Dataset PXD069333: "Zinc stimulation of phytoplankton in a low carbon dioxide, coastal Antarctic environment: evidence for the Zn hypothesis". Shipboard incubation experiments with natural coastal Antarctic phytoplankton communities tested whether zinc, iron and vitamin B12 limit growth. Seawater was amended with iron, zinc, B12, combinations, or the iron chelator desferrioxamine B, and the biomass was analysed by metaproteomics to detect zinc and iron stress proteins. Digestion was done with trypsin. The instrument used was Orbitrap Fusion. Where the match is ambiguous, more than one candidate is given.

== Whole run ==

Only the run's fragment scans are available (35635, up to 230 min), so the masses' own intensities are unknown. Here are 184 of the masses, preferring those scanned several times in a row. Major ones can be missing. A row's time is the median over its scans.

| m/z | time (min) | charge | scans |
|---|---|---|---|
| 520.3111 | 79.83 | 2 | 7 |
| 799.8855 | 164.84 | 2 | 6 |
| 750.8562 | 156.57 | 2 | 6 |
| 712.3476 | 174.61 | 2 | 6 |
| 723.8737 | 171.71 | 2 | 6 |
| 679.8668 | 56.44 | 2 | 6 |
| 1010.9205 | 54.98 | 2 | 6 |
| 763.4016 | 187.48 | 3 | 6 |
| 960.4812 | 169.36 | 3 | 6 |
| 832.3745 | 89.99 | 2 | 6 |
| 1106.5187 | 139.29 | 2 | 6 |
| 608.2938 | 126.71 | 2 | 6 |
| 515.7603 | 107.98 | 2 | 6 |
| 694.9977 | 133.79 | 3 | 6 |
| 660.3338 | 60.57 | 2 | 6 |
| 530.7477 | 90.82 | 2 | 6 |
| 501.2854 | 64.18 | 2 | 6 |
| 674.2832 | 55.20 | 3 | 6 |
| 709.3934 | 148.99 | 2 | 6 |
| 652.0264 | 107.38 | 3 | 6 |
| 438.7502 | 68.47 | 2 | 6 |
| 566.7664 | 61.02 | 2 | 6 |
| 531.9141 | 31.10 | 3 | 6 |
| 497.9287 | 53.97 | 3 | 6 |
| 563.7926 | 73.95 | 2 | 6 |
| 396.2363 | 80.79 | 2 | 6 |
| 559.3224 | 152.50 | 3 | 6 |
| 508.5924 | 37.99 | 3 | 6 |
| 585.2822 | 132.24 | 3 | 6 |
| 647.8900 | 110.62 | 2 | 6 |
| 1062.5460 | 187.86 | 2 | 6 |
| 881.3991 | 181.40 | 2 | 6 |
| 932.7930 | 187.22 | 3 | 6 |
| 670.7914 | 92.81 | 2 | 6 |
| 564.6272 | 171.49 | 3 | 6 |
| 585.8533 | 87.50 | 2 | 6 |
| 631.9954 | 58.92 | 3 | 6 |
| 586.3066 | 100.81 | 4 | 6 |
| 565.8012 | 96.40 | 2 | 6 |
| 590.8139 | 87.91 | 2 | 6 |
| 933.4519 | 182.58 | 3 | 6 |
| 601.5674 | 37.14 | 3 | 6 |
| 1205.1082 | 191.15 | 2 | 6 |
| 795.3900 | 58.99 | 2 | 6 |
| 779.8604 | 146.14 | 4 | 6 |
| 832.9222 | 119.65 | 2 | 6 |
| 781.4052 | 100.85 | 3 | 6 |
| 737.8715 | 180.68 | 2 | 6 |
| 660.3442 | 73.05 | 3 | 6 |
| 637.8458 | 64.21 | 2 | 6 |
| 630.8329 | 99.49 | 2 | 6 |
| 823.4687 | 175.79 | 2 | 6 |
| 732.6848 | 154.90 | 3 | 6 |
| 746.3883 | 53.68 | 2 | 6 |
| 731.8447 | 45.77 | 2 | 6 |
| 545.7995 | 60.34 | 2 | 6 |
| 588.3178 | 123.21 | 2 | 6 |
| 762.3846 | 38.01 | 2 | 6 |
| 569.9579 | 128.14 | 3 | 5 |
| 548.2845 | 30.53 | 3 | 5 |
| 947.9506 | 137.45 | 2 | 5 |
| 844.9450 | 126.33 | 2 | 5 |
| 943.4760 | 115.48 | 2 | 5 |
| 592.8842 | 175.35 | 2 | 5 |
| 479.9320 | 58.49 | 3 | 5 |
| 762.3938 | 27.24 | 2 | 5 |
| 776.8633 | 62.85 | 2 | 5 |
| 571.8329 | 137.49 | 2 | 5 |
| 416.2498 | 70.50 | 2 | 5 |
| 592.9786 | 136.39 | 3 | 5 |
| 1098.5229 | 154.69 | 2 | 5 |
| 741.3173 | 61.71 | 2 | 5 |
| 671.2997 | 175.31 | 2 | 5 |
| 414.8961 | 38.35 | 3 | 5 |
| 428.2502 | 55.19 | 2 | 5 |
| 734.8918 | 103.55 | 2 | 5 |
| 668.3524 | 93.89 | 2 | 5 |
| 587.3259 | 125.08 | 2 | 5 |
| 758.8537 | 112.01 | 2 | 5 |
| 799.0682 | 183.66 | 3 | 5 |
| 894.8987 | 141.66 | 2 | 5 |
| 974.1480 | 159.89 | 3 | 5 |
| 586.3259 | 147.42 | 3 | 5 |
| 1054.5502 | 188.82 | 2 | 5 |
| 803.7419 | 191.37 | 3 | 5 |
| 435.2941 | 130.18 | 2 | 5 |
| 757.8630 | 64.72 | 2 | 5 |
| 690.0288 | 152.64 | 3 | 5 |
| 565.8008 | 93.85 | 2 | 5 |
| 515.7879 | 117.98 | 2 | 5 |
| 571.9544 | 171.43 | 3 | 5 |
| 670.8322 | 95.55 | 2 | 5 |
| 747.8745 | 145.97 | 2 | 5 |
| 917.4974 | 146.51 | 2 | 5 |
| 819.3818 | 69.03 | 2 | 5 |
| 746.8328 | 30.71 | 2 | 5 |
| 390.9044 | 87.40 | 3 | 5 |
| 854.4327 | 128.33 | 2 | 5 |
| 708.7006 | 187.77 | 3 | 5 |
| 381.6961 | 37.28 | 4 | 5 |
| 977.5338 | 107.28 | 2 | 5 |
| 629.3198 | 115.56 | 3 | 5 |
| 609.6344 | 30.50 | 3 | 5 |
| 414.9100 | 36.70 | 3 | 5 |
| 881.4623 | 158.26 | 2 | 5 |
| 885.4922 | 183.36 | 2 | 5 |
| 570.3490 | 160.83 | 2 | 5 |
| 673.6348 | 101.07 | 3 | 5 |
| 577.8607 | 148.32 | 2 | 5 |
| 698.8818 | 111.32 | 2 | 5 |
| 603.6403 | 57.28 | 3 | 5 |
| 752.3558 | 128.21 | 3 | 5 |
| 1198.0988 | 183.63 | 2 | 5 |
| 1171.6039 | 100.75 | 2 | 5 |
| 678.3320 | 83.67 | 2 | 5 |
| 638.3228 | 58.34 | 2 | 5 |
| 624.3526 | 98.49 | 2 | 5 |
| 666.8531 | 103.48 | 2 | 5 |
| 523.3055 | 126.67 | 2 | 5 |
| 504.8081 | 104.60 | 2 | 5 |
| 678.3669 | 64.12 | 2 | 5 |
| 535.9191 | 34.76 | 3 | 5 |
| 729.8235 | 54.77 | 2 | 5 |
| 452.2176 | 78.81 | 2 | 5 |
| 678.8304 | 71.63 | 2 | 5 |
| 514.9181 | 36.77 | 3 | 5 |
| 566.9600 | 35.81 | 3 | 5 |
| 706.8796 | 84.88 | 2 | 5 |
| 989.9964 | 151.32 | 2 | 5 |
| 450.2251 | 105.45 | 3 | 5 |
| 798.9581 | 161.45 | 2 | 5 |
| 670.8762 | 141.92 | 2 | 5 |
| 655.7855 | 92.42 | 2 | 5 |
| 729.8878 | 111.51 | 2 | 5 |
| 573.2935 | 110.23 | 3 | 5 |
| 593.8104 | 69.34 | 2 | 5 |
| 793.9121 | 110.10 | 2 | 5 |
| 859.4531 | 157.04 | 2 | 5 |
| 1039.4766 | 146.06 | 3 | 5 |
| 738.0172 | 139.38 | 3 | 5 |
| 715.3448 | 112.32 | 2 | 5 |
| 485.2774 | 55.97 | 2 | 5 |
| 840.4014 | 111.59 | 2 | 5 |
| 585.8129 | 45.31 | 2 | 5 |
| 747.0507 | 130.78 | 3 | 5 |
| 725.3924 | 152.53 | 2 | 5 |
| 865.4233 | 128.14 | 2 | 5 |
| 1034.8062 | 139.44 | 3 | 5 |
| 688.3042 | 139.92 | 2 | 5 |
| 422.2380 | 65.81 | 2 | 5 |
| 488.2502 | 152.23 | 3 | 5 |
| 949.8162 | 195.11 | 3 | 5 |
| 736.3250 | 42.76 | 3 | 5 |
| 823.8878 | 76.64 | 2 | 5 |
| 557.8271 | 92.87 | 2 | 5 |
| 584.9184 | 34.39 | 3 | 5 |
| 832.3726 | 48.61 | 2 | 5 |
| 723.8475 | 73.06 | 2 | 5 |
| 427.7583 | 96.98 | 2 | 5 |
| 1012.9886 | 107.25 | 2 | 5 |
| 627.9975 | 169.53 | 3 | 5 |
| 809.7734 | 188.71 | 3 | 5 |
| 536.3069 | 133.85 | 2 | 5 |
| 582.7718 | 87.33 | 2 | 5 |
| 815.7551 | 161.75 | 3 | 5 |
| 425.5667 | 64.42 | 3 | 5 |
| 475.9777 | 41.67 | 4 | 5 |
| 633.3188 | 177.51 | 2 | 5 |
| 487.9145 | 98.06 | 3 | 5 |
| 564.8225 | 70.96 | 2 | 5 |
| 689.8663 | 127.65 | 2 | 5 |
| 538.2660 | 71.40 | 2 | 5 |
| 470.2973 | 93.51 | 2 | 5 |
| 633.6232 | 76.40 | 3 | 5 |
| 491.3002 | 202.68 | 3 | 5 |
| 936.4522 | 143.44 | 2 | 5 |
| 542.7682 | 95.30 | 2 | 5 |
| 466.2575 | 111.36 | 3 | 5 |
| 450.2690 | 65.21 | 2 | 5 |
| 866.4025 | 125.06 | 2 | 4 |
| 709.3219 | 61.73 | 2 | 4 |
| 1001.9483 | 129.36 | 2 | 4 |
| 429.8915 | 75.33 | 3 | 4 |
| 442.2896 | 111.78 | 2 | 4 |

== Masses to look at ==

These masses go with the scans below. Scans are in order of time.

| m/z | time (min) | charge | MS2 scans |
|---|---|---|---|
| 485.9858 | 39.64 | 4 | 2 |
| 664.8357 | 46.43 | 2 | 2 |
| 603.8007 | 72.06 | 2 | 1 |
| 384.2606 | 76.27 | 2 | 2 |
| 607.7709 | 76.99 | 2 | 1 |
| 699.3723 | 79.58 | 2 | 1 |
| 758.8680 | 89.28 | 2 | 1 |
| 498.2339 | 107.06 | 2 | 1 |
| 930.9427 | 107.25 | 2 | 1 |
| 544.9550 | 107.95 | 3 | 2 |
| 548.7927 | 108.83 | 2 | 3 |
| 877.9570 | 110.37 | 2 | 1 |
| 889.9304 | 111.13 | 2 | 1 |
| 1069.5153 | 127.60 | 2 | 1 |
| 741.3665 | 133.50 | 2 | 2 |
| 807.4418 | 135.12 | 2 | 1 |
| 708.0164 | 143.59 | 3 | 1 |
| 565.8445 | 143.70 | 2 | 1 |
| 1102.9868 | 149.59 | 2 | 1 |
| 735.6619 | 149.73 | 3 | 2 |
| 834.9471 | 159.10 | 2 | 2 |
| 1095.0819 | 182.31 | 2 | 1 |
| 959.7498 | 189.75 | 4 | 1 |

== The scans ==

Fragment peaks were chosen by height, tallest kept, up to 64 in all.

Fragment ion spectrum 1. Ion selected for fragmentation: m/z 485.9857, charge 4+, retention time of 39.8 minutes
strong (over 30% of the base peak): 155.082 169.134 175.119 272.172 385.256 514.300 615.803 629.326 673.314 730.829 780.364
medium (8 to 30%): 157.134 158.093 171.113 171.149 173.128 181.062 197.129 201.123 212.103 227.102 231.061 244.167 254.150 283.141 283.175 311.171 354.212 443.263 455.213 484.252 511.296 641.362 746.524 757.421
Explained peaks: 175.119 (y1 +R) | 385.256 (y3 +PI) | 514.300 (y4 +E) | 629.326 (y5 +D) | 757.421 (y6 +K) | 443.263 (y7^2+ +K) | 615.803 (y10^2+ +DDD) | 673.314 (y11^2+ +D) | 730.829 (y12^2+ +D) | 780.364 (y13^2+ +V) | 283.141 (b4) | 158.093 (a3) | 155.082 (int(GP)) | 169.134 (int(PV-CO)) | 197.129 (int(PV)) | 212.103 (int(GGP)) | 227.102 (int(EP)) | 231.061 (int(DD)) | 254.150 (int(GPV)) | 311.171 (int(GGPV)) | 455.213 (int(DEPI))
Plausible peptides:
  AGGPVVDDDDDKKDEPIR | 99%

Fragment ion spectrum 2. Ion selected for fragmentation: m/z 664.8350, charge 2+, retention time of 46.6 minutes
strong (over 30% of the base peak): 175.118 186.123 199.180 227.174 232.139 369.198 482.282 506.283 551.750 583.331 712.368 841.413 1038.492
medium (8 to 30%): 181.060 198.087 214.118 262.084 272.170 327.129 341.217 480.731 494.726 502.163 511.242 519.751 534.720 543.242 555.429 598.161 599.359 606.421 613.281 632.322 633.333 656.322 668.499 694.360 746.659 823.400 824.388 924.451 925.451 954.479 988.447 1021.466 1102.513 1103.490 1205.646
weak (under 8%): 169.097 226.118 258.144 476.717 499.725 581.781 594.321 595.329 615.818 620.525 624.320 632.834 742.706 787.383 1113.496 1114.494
Explained peaks: 175.118 (y1 +R) | 232.139 (y2 +G) | 369.198 (y3 +H) | 482.282 (y4 +L) | 583.331 (y5 +T) | 712.368 (y6 +E) | 841.413 (y7 +E) | 988.447 (y8 +M[+15.9949]) | 494.726 (y8^2+) | 551.750 (y9^2+ +N) | 227.174 (b2 +LL) | 341.217 (b3 +N) | 694.360 (y6-H2O) | 823.400 (y7-H2O) | 824.388 (y7-NH3) | 924.451 (y8-CH4SO) | 1038.492 (y9-CH4SO) | 519.751 (y9-CH4SO^2+) | 199.180 (a2) | 632.834 (precursor-CH4SO^2+) | 656.322 (precursor-NH3^2+) | 262.084 (int(NM[+15.9949])) | 925.451 (y8-CH4SO iso1)
Plausible peptides:
  LLNM[+15.9949]EETLHGR | 99%

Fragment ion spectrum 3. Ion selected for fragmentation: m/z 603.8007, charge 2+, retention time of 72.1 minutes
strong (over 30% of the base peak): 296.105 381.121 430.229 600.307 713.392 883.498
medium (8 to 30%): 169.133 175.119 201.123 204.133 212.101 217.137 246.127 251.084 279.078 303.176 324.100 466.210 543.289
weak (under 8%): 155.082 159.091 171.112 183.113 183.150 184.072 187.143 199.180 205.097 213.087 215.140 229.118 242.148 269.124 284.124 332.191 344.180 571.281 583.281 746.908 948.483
Explained peaks: 204.133 (y2 +GK) | 332.191 (y4 +GA) | 543.289 (y6 +PN) | 600.307 (y7 +G) | 713.392 (y8 +I) | 883.498 (y10 +GL) | 324.100 (b2 +C[+57.0215]Y) | 381.121 (b3 +G) | 583.281 (y7-NH3) | 296.105 (a2) | 155.082 (int(GP)) | 171.112 (int(GL)) | 212.101 (int(PN)) | 269.124 (int(GPN))
Plausible peptides:
  C[+57.0215]YGLIGPNGAGK | 99%

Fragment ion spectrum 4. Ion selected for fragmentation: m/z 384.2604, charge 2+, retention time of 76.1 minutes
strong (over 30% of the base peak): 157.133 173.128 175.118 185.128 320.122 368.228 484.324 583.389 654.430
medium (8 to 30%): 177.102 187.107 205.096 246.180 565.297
Explained peaks: 175.118 (y1 +R) | 484.324 (y4 +VPL) | 583.389 (y5 +V) | 654.430 (y6 +A) | 185.128 (b2 +IA) | 368.228 (y3-NH3) | 157.133 (a2)
Plausible peptides:
  IAVVPLR | 80%
  IAVLVPR | 5%

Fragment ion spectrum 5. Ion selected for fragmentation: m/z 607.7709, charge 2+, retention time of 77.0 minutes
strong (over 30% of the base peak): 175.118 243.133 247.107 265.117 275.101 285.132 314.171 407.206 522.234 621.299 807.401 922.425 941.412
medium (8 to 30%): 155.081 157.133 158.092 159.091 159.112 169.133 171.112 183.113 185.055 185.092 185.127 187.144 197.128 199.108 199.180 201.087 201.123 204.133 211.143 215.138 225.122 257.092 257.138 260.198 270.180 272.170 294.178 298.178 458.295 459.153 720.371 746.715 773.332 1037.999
Explained peaks: 175.118 (y1 +R) | 407.206 (y3 +TM) | 522.234 (y4 +D) | 621.299 (y5 +V) | 720.371 (y6 +V) | 807.401 (y7 +S) | 922.425 (y8 +D) | 158.092 (y1-NH3) | 275.101 (b2-H2O) | 265.117 (a2) | 314.171 (int(VVD))
Plausible peptides:
  EYDSVVDTMR | 99%

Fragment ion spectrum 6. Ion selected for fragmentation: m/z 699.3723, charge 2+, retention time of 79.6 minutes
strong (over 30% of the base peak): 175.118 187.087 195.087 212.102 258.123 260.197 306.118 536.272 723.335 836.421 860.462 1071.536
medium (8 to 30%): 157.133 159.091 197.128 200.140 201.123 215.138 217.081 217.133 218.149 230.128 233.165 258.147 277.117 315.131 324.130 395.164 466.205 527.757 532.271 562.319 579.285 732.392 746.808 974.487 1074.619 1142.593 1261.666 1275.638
Explained peaks: 260.197 (y2 +IK) | 562.319 (y5 +TSN) | 1074.619 (y11) | 195.087 (b2 +HG) | 324.130 (b3 +E) | 395.164 (b4 +A) | 466.205 (b5 +A) | 579.285 (b6 +L) | 723.335 (b8 +SG) | 836.421 (b9 +I) | 306.118 (b3-H2O)
Plausible peptides:
  HGEAALSGITSNIK | 99%

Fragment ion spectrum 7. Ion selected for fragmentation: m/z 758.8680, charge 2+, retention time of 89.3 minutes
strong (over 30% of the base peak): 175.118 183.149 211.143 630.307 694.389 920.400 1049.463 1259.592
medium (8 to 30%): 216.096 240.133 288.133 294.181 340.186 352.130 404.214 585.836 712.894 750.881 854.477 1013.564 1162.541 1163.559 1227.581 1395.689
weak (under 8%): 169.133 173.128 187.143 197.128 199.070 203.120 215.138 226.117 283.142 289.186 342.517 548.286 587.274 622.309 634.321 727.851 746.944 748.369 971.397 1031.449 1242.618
Explained peaks: 289.186 (y3 +AAK) | 404.214 (y4 +D) | 634.321 (y6 +MV) | 748.369 (y7 +N) | 920.400 (y9 +GD) | 1049.463 (y10 +E) | 1162.541 (y11 +L) | 1259.592 (y12 +P) | 630.307 (y12^2+) | 1031.449 (y10-H2O) | 240.133 (b3-H2O) | 340.186 (int(PLE))
Plausible peptides:
  ASVPLEGDNMVDAAK | 99%

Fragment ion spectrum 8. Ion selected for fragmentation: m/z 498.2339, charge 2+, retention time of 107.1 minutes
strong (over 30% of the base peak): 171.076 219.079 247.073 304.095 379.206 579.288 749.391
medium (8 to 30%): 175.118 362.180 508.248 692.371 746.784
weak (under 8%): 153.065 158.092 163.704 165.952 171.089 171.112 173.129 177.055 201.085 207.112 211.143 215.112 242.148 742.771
Explained peaks: 175.118 (y1 +R) | 379.206 (y3 +FG) | 508.248 (y4 +E) | 579.288 (y5 +A) | 692.371 (y6 +L) | 749.391 (y7 +G) | 247.073 (b2 +DM) | 304.095 (b3 +G) | 158.092 (y1-NH3) | 215.112 (y2-NH3) | 362.180 (y3-NH3) | 219.079 (a2) | 171.112 (int(GL)) | 201.085 (int(AE)) | 242.148 (int(GLA))
Plausible peptides:
  DMGLAEFGR | 99%

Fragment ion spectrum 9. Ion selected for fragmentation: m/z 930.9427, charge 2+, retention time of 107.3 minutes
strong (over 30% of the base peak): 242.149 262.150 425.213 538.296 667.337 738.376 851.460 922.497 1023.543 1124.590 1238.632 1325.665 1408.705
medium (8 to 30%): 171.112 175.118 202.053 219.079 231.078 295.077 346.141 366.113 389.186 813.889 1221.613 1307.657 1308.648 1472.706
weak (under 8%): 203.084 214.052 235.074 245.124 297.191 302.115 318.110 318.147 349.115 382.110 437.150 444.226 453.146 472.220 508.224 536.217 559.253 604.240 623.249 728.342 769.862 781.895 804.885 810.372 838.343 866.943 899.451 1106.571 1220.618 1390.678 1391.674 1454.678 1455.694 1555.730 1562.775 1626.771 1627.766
Explained peaks: 175.118 (y1 +R) | 262.150 (y2 +S) | 425.213 (y3 +Y) | 538.296 (y4 +L) | 667.337 (y5 +E) | 738.376 (y6 +A) | 851.460 (y7 +I) | 922.497 (y8 +A) | 1023.543 (y9 +T) | 1124.590 (y10 +T) | 1238.632 (y11 +N) | 1325.665 (y12 +S) | 1472.706 (y13 +M[+15.9949]) | 810.372 (y14^2+ +M[+15.9949]) | 171.112 (b2 +AV) | 242.149 (b3 +A) | 389.186 (b4 +M[+15.9949]) | 536.217 (b5 +M[+15.9949]) | 623.249 (b6 +S) | 838.343 (b8 +NT) | 245.124 (y2-NH3) | 1106.571 (y10-H2O) | 1220.618 (y11-H2O) | 1221.613 (y11-NH3) | 1307.657 (y12-H2O) | 1308.648 (y12-NH3) | 1408.705 (y13-CH4SO) | 1454.678 (y13-H2O) | 728.342 (y13-NH3^2+) | 1555.730 (y14-CH4SO) | 1626.771 (y15-CH4SO) | 472.220 (b5-CH4SO) | 559.253 (b6-CH4SO) | 508.224 (a5) | 219.079 (int(AM[+15.9949])) | 235.074 (int(M[+15.9949]S)) | 295.077 (int(M[+15.9949]M[+15.9949])) | 318.147 (int(VAM[+15.9949])) | 349.115 (int(M[+15.9949]SN)) | 366.113 (int(AM[+15.9949]M[+15.9949])) | 382.110 (int(M[+15.9949]M[+15.9949]S)) | 453.146 (int(AM[+15.9949]M[+15.9949]S)) | 1455.694 (y13-H2O iso1) | 1627.766 (y15-CH4SO iso1)
Plausible peptides:
  AVAM[+15.9949]M[+15.9949]SNTTAIAELYSR | 99%

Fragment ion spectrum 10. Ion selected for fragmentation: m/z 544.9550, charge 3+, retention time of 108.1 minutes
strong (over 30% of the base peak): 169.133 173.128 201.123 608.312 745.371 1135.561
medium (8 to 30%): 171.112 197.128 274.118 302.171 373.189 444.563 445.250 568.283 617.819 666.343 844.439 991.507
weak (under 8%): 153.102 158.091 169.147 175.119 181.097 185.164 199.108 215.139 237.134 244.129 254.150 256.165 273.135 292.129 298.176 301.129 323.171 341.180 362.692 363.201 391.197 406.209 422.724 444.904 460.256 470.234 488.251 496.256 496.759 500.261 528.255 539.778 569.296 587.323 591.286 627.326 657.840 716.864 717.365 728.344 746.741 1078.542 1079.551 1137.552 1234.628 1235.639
Explained peaks: 175.119 (y1 +R) | 445.250 (y4 +GNV) | 608.312 (y5 +Y) | 745.371 (y6 +H) | 373.189 (y6^2+) | 844.439 (y7 +V) | 422.724 (y7^2+) | 991.507 (y8 +F) | 496.256 (y8^2+) | 1078.542 (y9 +S) | 539.778 (y9^2+) | 1135.561 (y10 +G) | 568.283 (y10^2+) | 1234.628 (y11 +V) | 617.819 (y11^2+) | 666.343 (y12^2+ +P) | 444.563 (y12^3+) | 716.864 (y13^2+ +T) | 201.123 (b2 +SI) | 302.171 (b3 +T) | 158.091 (y1-NH3) | 591.286 (y5-NH3) | 728.344 (y6-NH3) | 173.128 (a2) | 169.133 (int(PV-CO)) | 171.112 (int(TP-CO)) | 181.097 (int(TP-H2O)) | 197.128 (int(PV)) | 199.108 (int(TP)) | 215.139 (int(IT)) | 237.134 (int(VH)) | 244.129 (int(VGS)) | 254.150 (int(PVG)) | 273.135 (int(HY-CO)) | 274.118 (int(GSF-H2O)) | 292.129 (int(GSF)) | 298.176 (int(TPV)) | 301.129 (int(HY)) | 341.180 (int(PVGS)) | 391.197 (int(VGSF)) | 488.251 (int(PVGSF)) | 496.759 (y8^2+ iso1) | 717.365 (y13^2+ iso1) | 1079.551 (y9 iso1) | 1235.639 (y11 iso1)
Plausible peptides:
  SITPVGSFVHYGNVR | 99%

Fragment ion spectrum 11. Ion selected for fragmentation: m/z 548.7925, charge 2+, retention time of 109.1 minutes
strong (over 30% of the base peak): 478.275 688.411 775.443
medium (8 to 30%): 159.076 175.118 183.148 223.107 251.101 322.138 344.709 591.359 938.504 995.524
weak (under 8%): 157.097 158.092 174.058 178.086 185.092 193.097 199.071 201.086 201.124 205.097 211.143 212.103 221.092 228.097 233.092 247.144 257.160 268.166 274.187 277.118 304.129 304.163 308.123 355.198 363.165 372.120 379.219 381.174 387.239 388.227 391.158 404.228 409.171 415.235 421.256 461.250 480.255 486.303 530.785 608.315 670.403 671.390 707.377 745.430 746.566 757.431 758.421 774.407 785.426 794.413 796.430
Explained peaks: 175.118 (y1 +R) | 274.187 (y2 +V) | 421.256 (y3 +F) | 478.275 (y4 +G) | 591.359 (y5 +I) | 688.411 (y6 +P) | 344.709 (y6^2+) | 775.443 (y7 +S) | 388.227 (y7^2+) | 938.504 (y8 +Y) | 995.524 (y9 +G) | 159.076 (b2 +TG) | 322.138 (b3 +Y) | 409.171 (b4 +S) | 158.092 (y1-NH3) | 257.160 (y2-NH3) | 404.228 (y3-NH3) | 461.250 (y4-NH3) | 671.390 (y6-NH3) | 757.431 (y7-H2O) | 758.421 (y7-NH3) | 379.219 (y7-H2O^2+) | 304.129 (b3-H2O) | 391.158 (b4-H2O) | 381.174 (a4) | 157.097 (int(SP-CO)) | 183.148 (int(PI-CO)) | 185.092 (int(SP)) | 193.097 (int(GY-CO)) | 205.097 (int(GF)) | 211.143 (int(PI)) | 221.092 (int(GY)) | 223.107 (int(YS-CO)) | 233.092 (int(YS-H2O)) | 247.144 (int(FV)) | 251.101 (int(YS)) | 268.166 (int(PIG)) | 304.163 (int(GFV)) | 308.123 (int(GYS)) | 355.198 (int(SPIG)) | 415.235 (int(PIGF))
Plausible peptides:
  TGYSPIGFVR | 99%

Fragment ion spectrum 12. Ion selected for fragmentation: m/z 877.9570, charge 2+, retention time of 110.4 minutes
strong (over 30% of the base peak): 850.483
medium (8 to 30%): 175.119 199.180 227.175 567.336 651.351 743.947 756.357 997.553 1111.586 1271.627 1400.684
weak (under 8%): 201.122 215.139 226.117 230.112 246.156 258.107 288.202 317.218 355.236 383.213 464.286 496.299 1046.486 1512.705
Explained peaks: 175.119 (y1 +R) | 246.156 (y2 +A) | 383.213 (y3 +H) | 496.299 (y4 +I) | 567.336 (y5 +A) | 850.483 (y8 +PSV) | 997.553 (y9 +F) | 1111.586 (y10 +N) | 1271.627 (y11 +C[+57.0215]) | 1400.684 (y12 +E) | 227.175 (b2 +LL) | 355.236 (b3 +Q) | 756.357 (y13-NH3^2+) | 199.180 (a2) | 230.112 (int(QE-CO)) | 258.107 (int(QE))
Plausible peptides:
  LLQEC[+57.0215]NFPSVAIHAR | 99%

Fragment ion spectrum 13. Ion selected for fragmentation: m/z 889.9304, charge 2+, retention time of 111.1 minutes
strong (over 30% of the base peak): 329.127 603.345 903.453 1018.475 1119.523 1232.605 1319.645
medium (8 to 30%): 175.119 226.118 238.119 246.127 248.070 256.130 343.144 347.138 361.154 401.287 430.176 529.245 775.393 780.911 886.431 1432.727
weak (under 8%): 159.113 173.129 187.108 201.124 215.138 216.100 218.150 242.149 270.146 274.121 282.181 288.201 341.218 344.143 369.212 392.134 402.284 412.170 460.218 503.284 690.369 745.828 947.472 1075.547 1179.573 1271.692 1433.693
Explained peaks: 175.119 (y1 +R) | 288.201 (y2 +I) | 401.287 (y3 +I) | 603.345 (y5 +SD) | 775.393 (y7 +GD) | 903.453 (y8 +Q) | 1018.475 (y9 +D) | 1119.523 (y10 +T) | 1232.605 (y11 +I) | 1319.645 (y12 +S) | 1432.727 (y13 +L) | 187.108 (b2 +VS) | 347.138 (b3 +C[+57.0215]) | 460.218 (b4 +L) | 886.431 (y8-NH3) | 329.127 (b3-H2O) | 529.245 (b5-H2O) | 159.113 (a2) | 173.129 (int(LS-CO)) | 201.124 (int(LS)) | 215.138 (int(IT)) | 246.127 (int(C[+57.0215]L-CO)) | 248.070 (int(SC[+57.0215])) | 274.121 (int(C[+57.0215]L)) | 343.144 (int(SC[+57.0215]L-H2O)) | 361.154 (int(SC[+57.0215]L))
Plausible peptides:
  VSC[+57.0215]LSITDQGDSDIIR | 75%

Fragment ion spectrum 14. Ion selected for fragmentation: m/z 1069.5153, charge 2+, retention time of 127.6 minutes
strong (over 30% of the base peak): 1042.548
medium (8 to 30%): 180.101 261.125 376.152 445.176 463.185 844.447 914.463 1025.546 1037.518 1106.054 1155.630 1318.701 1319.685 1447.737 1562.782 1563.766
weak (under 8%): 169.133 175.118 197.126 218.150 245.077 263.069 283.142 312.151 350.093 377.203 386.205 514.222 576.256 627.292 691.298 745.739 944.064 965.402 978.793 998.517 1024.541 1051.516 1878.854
Explained peaks: 377.203 (y3 +TEK) | 844.447 (y7) | 1042.548 (y9 +PT) | 1155.630 (y10 +I) | 1318.701 (y11 +Y) | 1447.737 (y12 +E) | 1562.782 (y13 +D) | 261.125 (b2 +LM[+15.9949]) | 376.152 (b3 +D) | 463.185 (b4 +S) | 691.298 (b6 +ID) | 1024.541 (y9-H2O) | 197.126 (b2-CH4SO) | 445.176 (b4-H2O) | 627.292 (b6-CH4SO) | 965.402 (b8-H2O) | 1037.518 (precursor-CH4SO^2+) | 245.077 (int(DE)) | 263.069 (int(M[+15.9949]D))
Plausible peptides:
  LM[+15.9949]DSIDEYIPTPVRDTEK | 99%

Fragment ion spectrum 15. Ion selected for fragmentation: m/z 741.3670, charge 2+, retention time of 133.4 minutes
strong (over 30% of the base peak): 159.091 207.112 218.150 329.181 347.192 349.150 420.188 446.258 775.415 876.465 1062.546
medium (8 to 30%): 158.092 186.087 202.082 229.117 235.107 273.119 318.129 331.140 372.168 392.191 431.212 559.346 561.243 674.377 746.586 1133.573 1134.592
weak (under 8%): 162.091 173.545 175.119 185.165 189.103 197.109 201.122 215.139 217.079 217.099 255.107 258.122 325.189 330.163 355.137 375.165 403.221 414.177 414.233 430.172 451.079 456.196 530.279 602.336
Explained peaks: 218.150 (y2 +AK) | 347.192 (y3 +E) | 446.258 (y4 +V) | 559.346 (y5 +L) | 674.377 (y6 +D) | 775.415 (y7 +T) | 876.465 (y8 +T) | 1062.546 (y9 +W) | 1133.573 (y10 +A) | 235.107 (b2 +FS) | 349.150 (b3 +N) | 420.188 (b4 +A) | 201.122 (y2-NH3) | 329.181 (y3-H2O) | 330.163 (y3-NH3) | 217.099 (b2-H2O) | 331.140 (b3-H2O) | 207.112 (a2) | 392.191 (a4) | 158.092 (int(NA-CO)) | 186.087 (int(NA)) | 202.082 (int(SN)) | 229.117 (int(DL)) | 255.107 (int(SNA-H2O)) | 258.122 (int(AW)) | 273.119 (int(SNA)) | 318.129 (int(TTD)) | 372.168 (int(NAW)) | 431.212 (int(TTDL)) | 159.091 (imm(W))
Plausible peptides:
  FSNAWTTDLVEAK | 99%

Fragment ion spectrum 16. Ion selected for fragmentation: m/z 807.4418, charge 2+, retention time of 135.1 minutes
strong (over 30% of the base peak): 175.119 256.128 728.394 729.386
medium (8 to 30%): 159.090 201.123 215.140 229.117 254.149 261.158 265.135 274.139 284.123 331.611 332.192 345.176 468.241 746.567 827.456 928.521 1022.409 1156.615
Explained peaks: 261.158 (y2 +NK) | 332.192 (y3 +A) | 728.394 (y7) | 827.456 (y8 +V) | 928.521 (y9 +T) | 1156.615 (y11 +DI) | 274.139 (b3 +SSV) | 345.176 (b4 +A) | 256.128 (b3-H2O) | 201.123 (int(TV)) | 215.140 (int(IT)) | 229.117 (int(LD)) | 284.123 (int(PAD)) | 468.241 (int(PADIA))
Plausible peptides:
  SSVALDITVPADIANK | 99%

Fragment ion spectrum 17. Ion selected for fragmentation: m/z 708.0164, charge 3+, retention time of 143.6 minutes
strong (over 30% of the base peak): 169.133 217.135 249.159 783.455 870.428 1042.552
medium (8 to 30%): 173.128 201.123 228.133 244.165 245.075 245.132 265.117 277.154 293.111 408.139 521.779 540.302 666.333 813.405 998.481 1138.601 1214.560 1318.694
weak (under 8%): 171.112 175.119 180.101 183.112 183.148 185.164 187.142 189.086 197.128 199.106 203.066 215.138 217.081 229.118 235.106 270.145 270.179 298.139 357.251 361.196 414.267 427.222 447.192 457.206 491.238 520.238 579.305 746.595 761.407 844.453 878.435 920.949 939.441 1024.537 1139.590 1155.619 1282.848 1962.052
Against scan 14, the neutral mass is about 15.99 Da lighter. Recurring here: that scan's y7, y9, y10 and y11. Moved by the same mass: that scan's b2 to 245.132, b4 to 447.192.
Explained peaks: 844.453 (y7) | 1042.552 (y9 +PT) | 521.779 (y9^2+) | 1155.619 (y10 +I) | 1318.694 (y11 +Y) | 939.441 (y16^2+) | 245.132 (b2 +LM) | 447.192 (b4 +DS) | 180.101 (y3-H2O^2+) | 1024.537 (y9-H2O) | 1138.601 (y10-NH3) | 217.135 (a2) | 408.139 (int(DEY))
Plausible peptides:
  LMDSIDEYIPTPVRDTEK | 90%

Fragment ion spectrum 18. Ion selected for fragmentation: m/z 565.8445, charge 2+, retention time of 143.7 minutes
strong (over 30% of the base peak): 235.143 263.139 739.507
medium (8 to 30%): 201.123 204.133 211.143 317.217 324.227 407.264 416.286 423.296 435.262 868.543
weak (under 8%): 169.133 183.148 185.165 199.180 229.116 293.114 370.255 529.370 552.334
Explained peaks: 204.133 (y2 +GK) | 317.217 (y3 +L) | 416.286 (y4 +V) | 529.370 (y5 +L) | 739.507 (y7 +PL) | 370.255 (y7^2+) | 868.543 (y8 +E) | 263.139 (b2 +VY) | 235.143 (a2) | 183.148 (int(PL-CO)) | 211.143 (int(PL)) | 293.114 (int(YE)) | 324.227 (int(PLL)) | 423.296 (int(PLLV))
Plausible peptides:
  VYEPLLVLGK | 75%

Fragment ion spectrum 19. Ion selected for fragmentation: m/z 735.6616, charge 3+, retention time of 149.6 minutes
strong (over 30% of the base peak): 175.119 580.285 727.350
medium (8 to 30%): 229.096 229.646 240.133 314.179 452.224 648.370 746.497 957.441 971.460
Explained peaks: 175.119 (y1 +R) | 452.224 (y3 +YN) | 580.285 (y4 +Q) | 727.350 (y5 +F) | 957.441 (y7 +TE) | 229.096 (b4)
Plausible peptides:
  GGGGLGFELSEDETEFQYNR | 90%

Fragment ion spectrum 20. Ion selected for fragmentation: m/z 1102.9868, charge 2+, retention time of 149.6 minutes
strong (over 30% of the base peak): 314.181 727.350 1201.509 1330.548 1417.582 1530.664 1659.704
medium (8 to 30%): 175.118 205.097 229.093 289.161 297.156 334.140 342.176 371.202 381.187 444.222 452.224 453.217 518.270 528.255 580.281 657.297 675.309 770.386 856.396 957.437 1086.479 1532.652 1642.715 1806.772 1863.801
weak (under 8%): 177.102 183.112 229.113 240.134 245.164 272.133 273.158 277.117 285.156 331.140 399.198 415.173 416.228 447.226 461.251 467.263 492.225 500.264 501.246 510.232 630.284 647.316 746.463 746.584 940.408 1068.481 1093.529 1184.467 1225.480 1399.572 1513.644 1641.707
Same neutral mass as scan 19, at another charge and at about the same time. Shared peaks include that scan's b4, y1, y3, y4, y5 and y7.
Explained peaks: 175.118 (y1 +R) | 289.161 (y2 +N) | 452.224 (y3 +Y) | 580.281 (y4 +Q) | 727.350 (y5 +F) | 856.396 (y6 +E) | 957.437 (y7 +T) | 1086.479 (y8 +E) | 1201.509 (y9 +D) | 1330.548 (y10 +E) | 1417.582 (y11 +S) | 1530.664 (y12 +L) | 1659.704 (y13 +E) | 1806.772 (y14 +F) | 1863.801 (y15 +G) | 229.093 (b4) | 342.176 (b5 +L) | 399.198 (b6 +G) | 675.309 (b8 +FE) | 272.133 (y2-NH3) | 940.408 (y7-NH3) | 1068.481 (y8-H2O) | 1399.572 (y11-H2O) | 1513.644 (y12-NH3) | 1641.707 (y13-H2O) | 381.187 (b6-H2O) | 528.255 (b7-H2O) | 657.297 (b8-H2O) | 770.386 (b9-H2O) | 314.181 (a5) | 371.202 (a6) | 647.316 (a8) | 177.102 (int(GF-CO)) | 205.097 (int(GF)) | 277.117 (int(FE)) | 285.156 (int(GGGL)) | 334.140 (int(GFE)) | 447.226 (int(LGFE))
Plausible peptides:
  GGGGLGFELSEDETEFQYNR | 99%

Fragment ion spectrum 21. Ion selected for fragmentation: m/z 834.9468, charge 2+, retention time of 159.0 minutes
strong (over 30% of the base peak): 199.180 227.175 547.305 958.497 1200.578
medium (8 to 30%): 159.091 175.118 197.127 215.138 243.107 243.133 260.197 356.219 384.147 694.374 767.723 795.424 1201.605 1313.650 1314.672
Explained peaks: 260.197 (y2 +IK) | 547.305 (y5 +ATD) | 694.374 (y6 +F) | 795.424 (y7 +T) | 958.497 (y8 +Y) | 1200.578 (y10 +NQ) | 1313.650 (y11 +I) | 227.175 (b2 +LL) | 356.219 (b3 +E) | 199.180 (a2) | 215.138 (int(LE-CO)) | 243.107 (int(NQ)) | 243.133 (int(LE))
Plausible peptides:
  LLEINQYTFATDIK | 99%

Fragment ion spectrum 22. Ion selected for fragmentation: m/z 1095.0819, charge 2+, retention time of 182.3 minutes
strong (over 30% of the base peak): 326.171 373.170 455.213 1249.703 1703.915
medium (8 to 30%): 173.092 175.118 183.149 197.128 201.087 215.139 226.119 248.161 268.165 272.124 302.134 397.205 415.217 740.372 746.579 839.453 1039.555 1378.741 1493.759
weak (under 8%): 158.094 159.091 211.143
Explained peaks: 248.161 (y2 +TK) | 740.372 (y6) | 839.453 (y7 +V) | 1039.555 (y9 +TV) | 1249.703 (y11 +PI) | 1378.741 (y12 +E) | 1493.759 (y13 +D) | 1703.915 (y15 +PL) | 215.139 (b2 +LT) | 415.217 (b4 +AE) | 197.128 (b2-H2O) | 268.165 (b3-H2O) | 397.205 (b4-H2O) | 173.092 (int(TA)) | 183.149 (int(PL-CO)) | 201.087 (int(AE)) | 211.143 (int(PL)) | 272.124 (int(AEA)) | 302.134 (int(TAE)) | 326.171 (int(PLD)) | 373.170 (int(TAEA)) | 455.213 (int(PLDE))
Plausible peptides:
  LTAEAPLDEPITVVTYEVTK | 99%

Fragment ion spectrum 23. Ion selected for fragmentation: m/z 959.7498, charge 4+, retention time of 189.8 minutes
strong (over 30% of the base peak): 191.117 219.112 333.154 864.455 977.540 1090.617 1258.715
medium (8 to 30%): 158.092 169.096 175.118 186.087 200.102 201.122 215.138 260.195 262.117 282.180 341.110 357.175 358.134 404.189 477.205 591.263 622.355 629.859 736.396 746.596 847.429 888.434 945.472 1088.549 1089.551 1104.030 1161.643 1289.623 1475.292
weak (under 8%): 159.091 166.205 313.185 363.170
Explained peaks: 260.195 (y2 +LK) | 622.355 (y5 +TNF) | 736.396 (y6 +N) | 864.455 (y7 +Q) | 977.540 (y8 +L) | 1090.617 (y9 +L) | 1161.643 (y10 +A) | 1258.715 (y11 +P) | 629.859 (y11^2+) | 219.112 (b2 +AF) | 333.154 (b3 +N) | 404.189 (b4 +A) | 1289.623 (b24^2+) | 847.429 (y7-NH3) | 945.472 (b18-H2O^2+) | 191.117 (a2) | 158.092 (int(NA-CO)) | 169.096 (int(PA)) | 186.087 (int(NA)) | 200.102 (int(AQ)) | 262.117 (int(FN)) | 282.180 (int(PAL)) | 313.185 (int(IAQ)) | 357.175 (int(AGDI)) | 358.134 (int(NAGD)) | 477.205 (int(NTNF))
Plausible peptides:
  AFNAGDIAQYEVLVAAHHTQLEAQPALLQNTNFLK | 90%

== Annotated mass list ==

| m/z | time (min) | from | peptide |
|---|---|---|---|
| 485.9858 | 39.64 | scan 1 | AGGPVVDDDDDKKDEPIR |
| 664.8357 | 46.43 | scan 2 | LLNM[+15.9949]EETLHGR |
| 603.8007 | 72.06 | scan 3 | C[+57.0215]YGLIGPNGAGK |
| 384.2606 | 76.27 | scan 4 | IAVVPLR (uncertain) |
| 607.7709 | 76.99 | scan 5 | EYDSVVDTMR |
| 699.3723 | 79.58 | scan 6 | HGEAALSGITSNIK |
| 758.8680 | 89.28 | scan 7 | ASVPLEGDNMVDAAK |
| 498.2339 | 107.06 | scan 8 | DMGLAEFGR |
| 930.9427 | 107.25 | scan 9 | AVAM[+15.9949]M[+15.9949]SNTTAIAELYSR |
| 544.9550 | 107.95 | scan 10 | SITPVGSFVHYGNVR |
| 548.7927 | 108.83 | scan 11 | TGYSPIGFVR |
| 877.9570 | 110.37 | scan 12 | LLQEC[+57.0215]NFPSVAIHAR |
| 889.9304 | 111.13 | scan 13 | VSC[+57.0215]LSITDQGDSDIIR (uncertain) |
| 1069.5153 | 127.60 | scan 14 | LM[+15.9949]DSIDEYIPTPVRDTEK |
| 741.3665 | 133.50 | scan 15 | FSNAWTTDLVEAK |
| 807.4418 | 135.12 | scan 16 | SSVALDITVPADIANK |
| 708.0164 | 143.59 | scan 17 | LMDSIDEYIPTPVRDTEK |
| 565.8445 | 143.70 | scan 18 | VYEPLLVLGK (uncertain) |
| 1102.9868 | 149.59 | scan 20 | GGGGLGFELSEDETEFQYNR |
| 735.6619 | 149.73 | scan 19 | GGGGLGFELSEDETEFQYNR |
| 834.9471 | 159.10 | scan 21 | LLEINQYTFATDIK |
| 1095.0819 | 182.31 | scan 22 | LTAEAPLDEPITVVTYEVTK |
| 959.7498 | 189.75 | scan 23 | AFNAGDIAQYEVLVAAHHTQLEAQPALLQNTNFLK |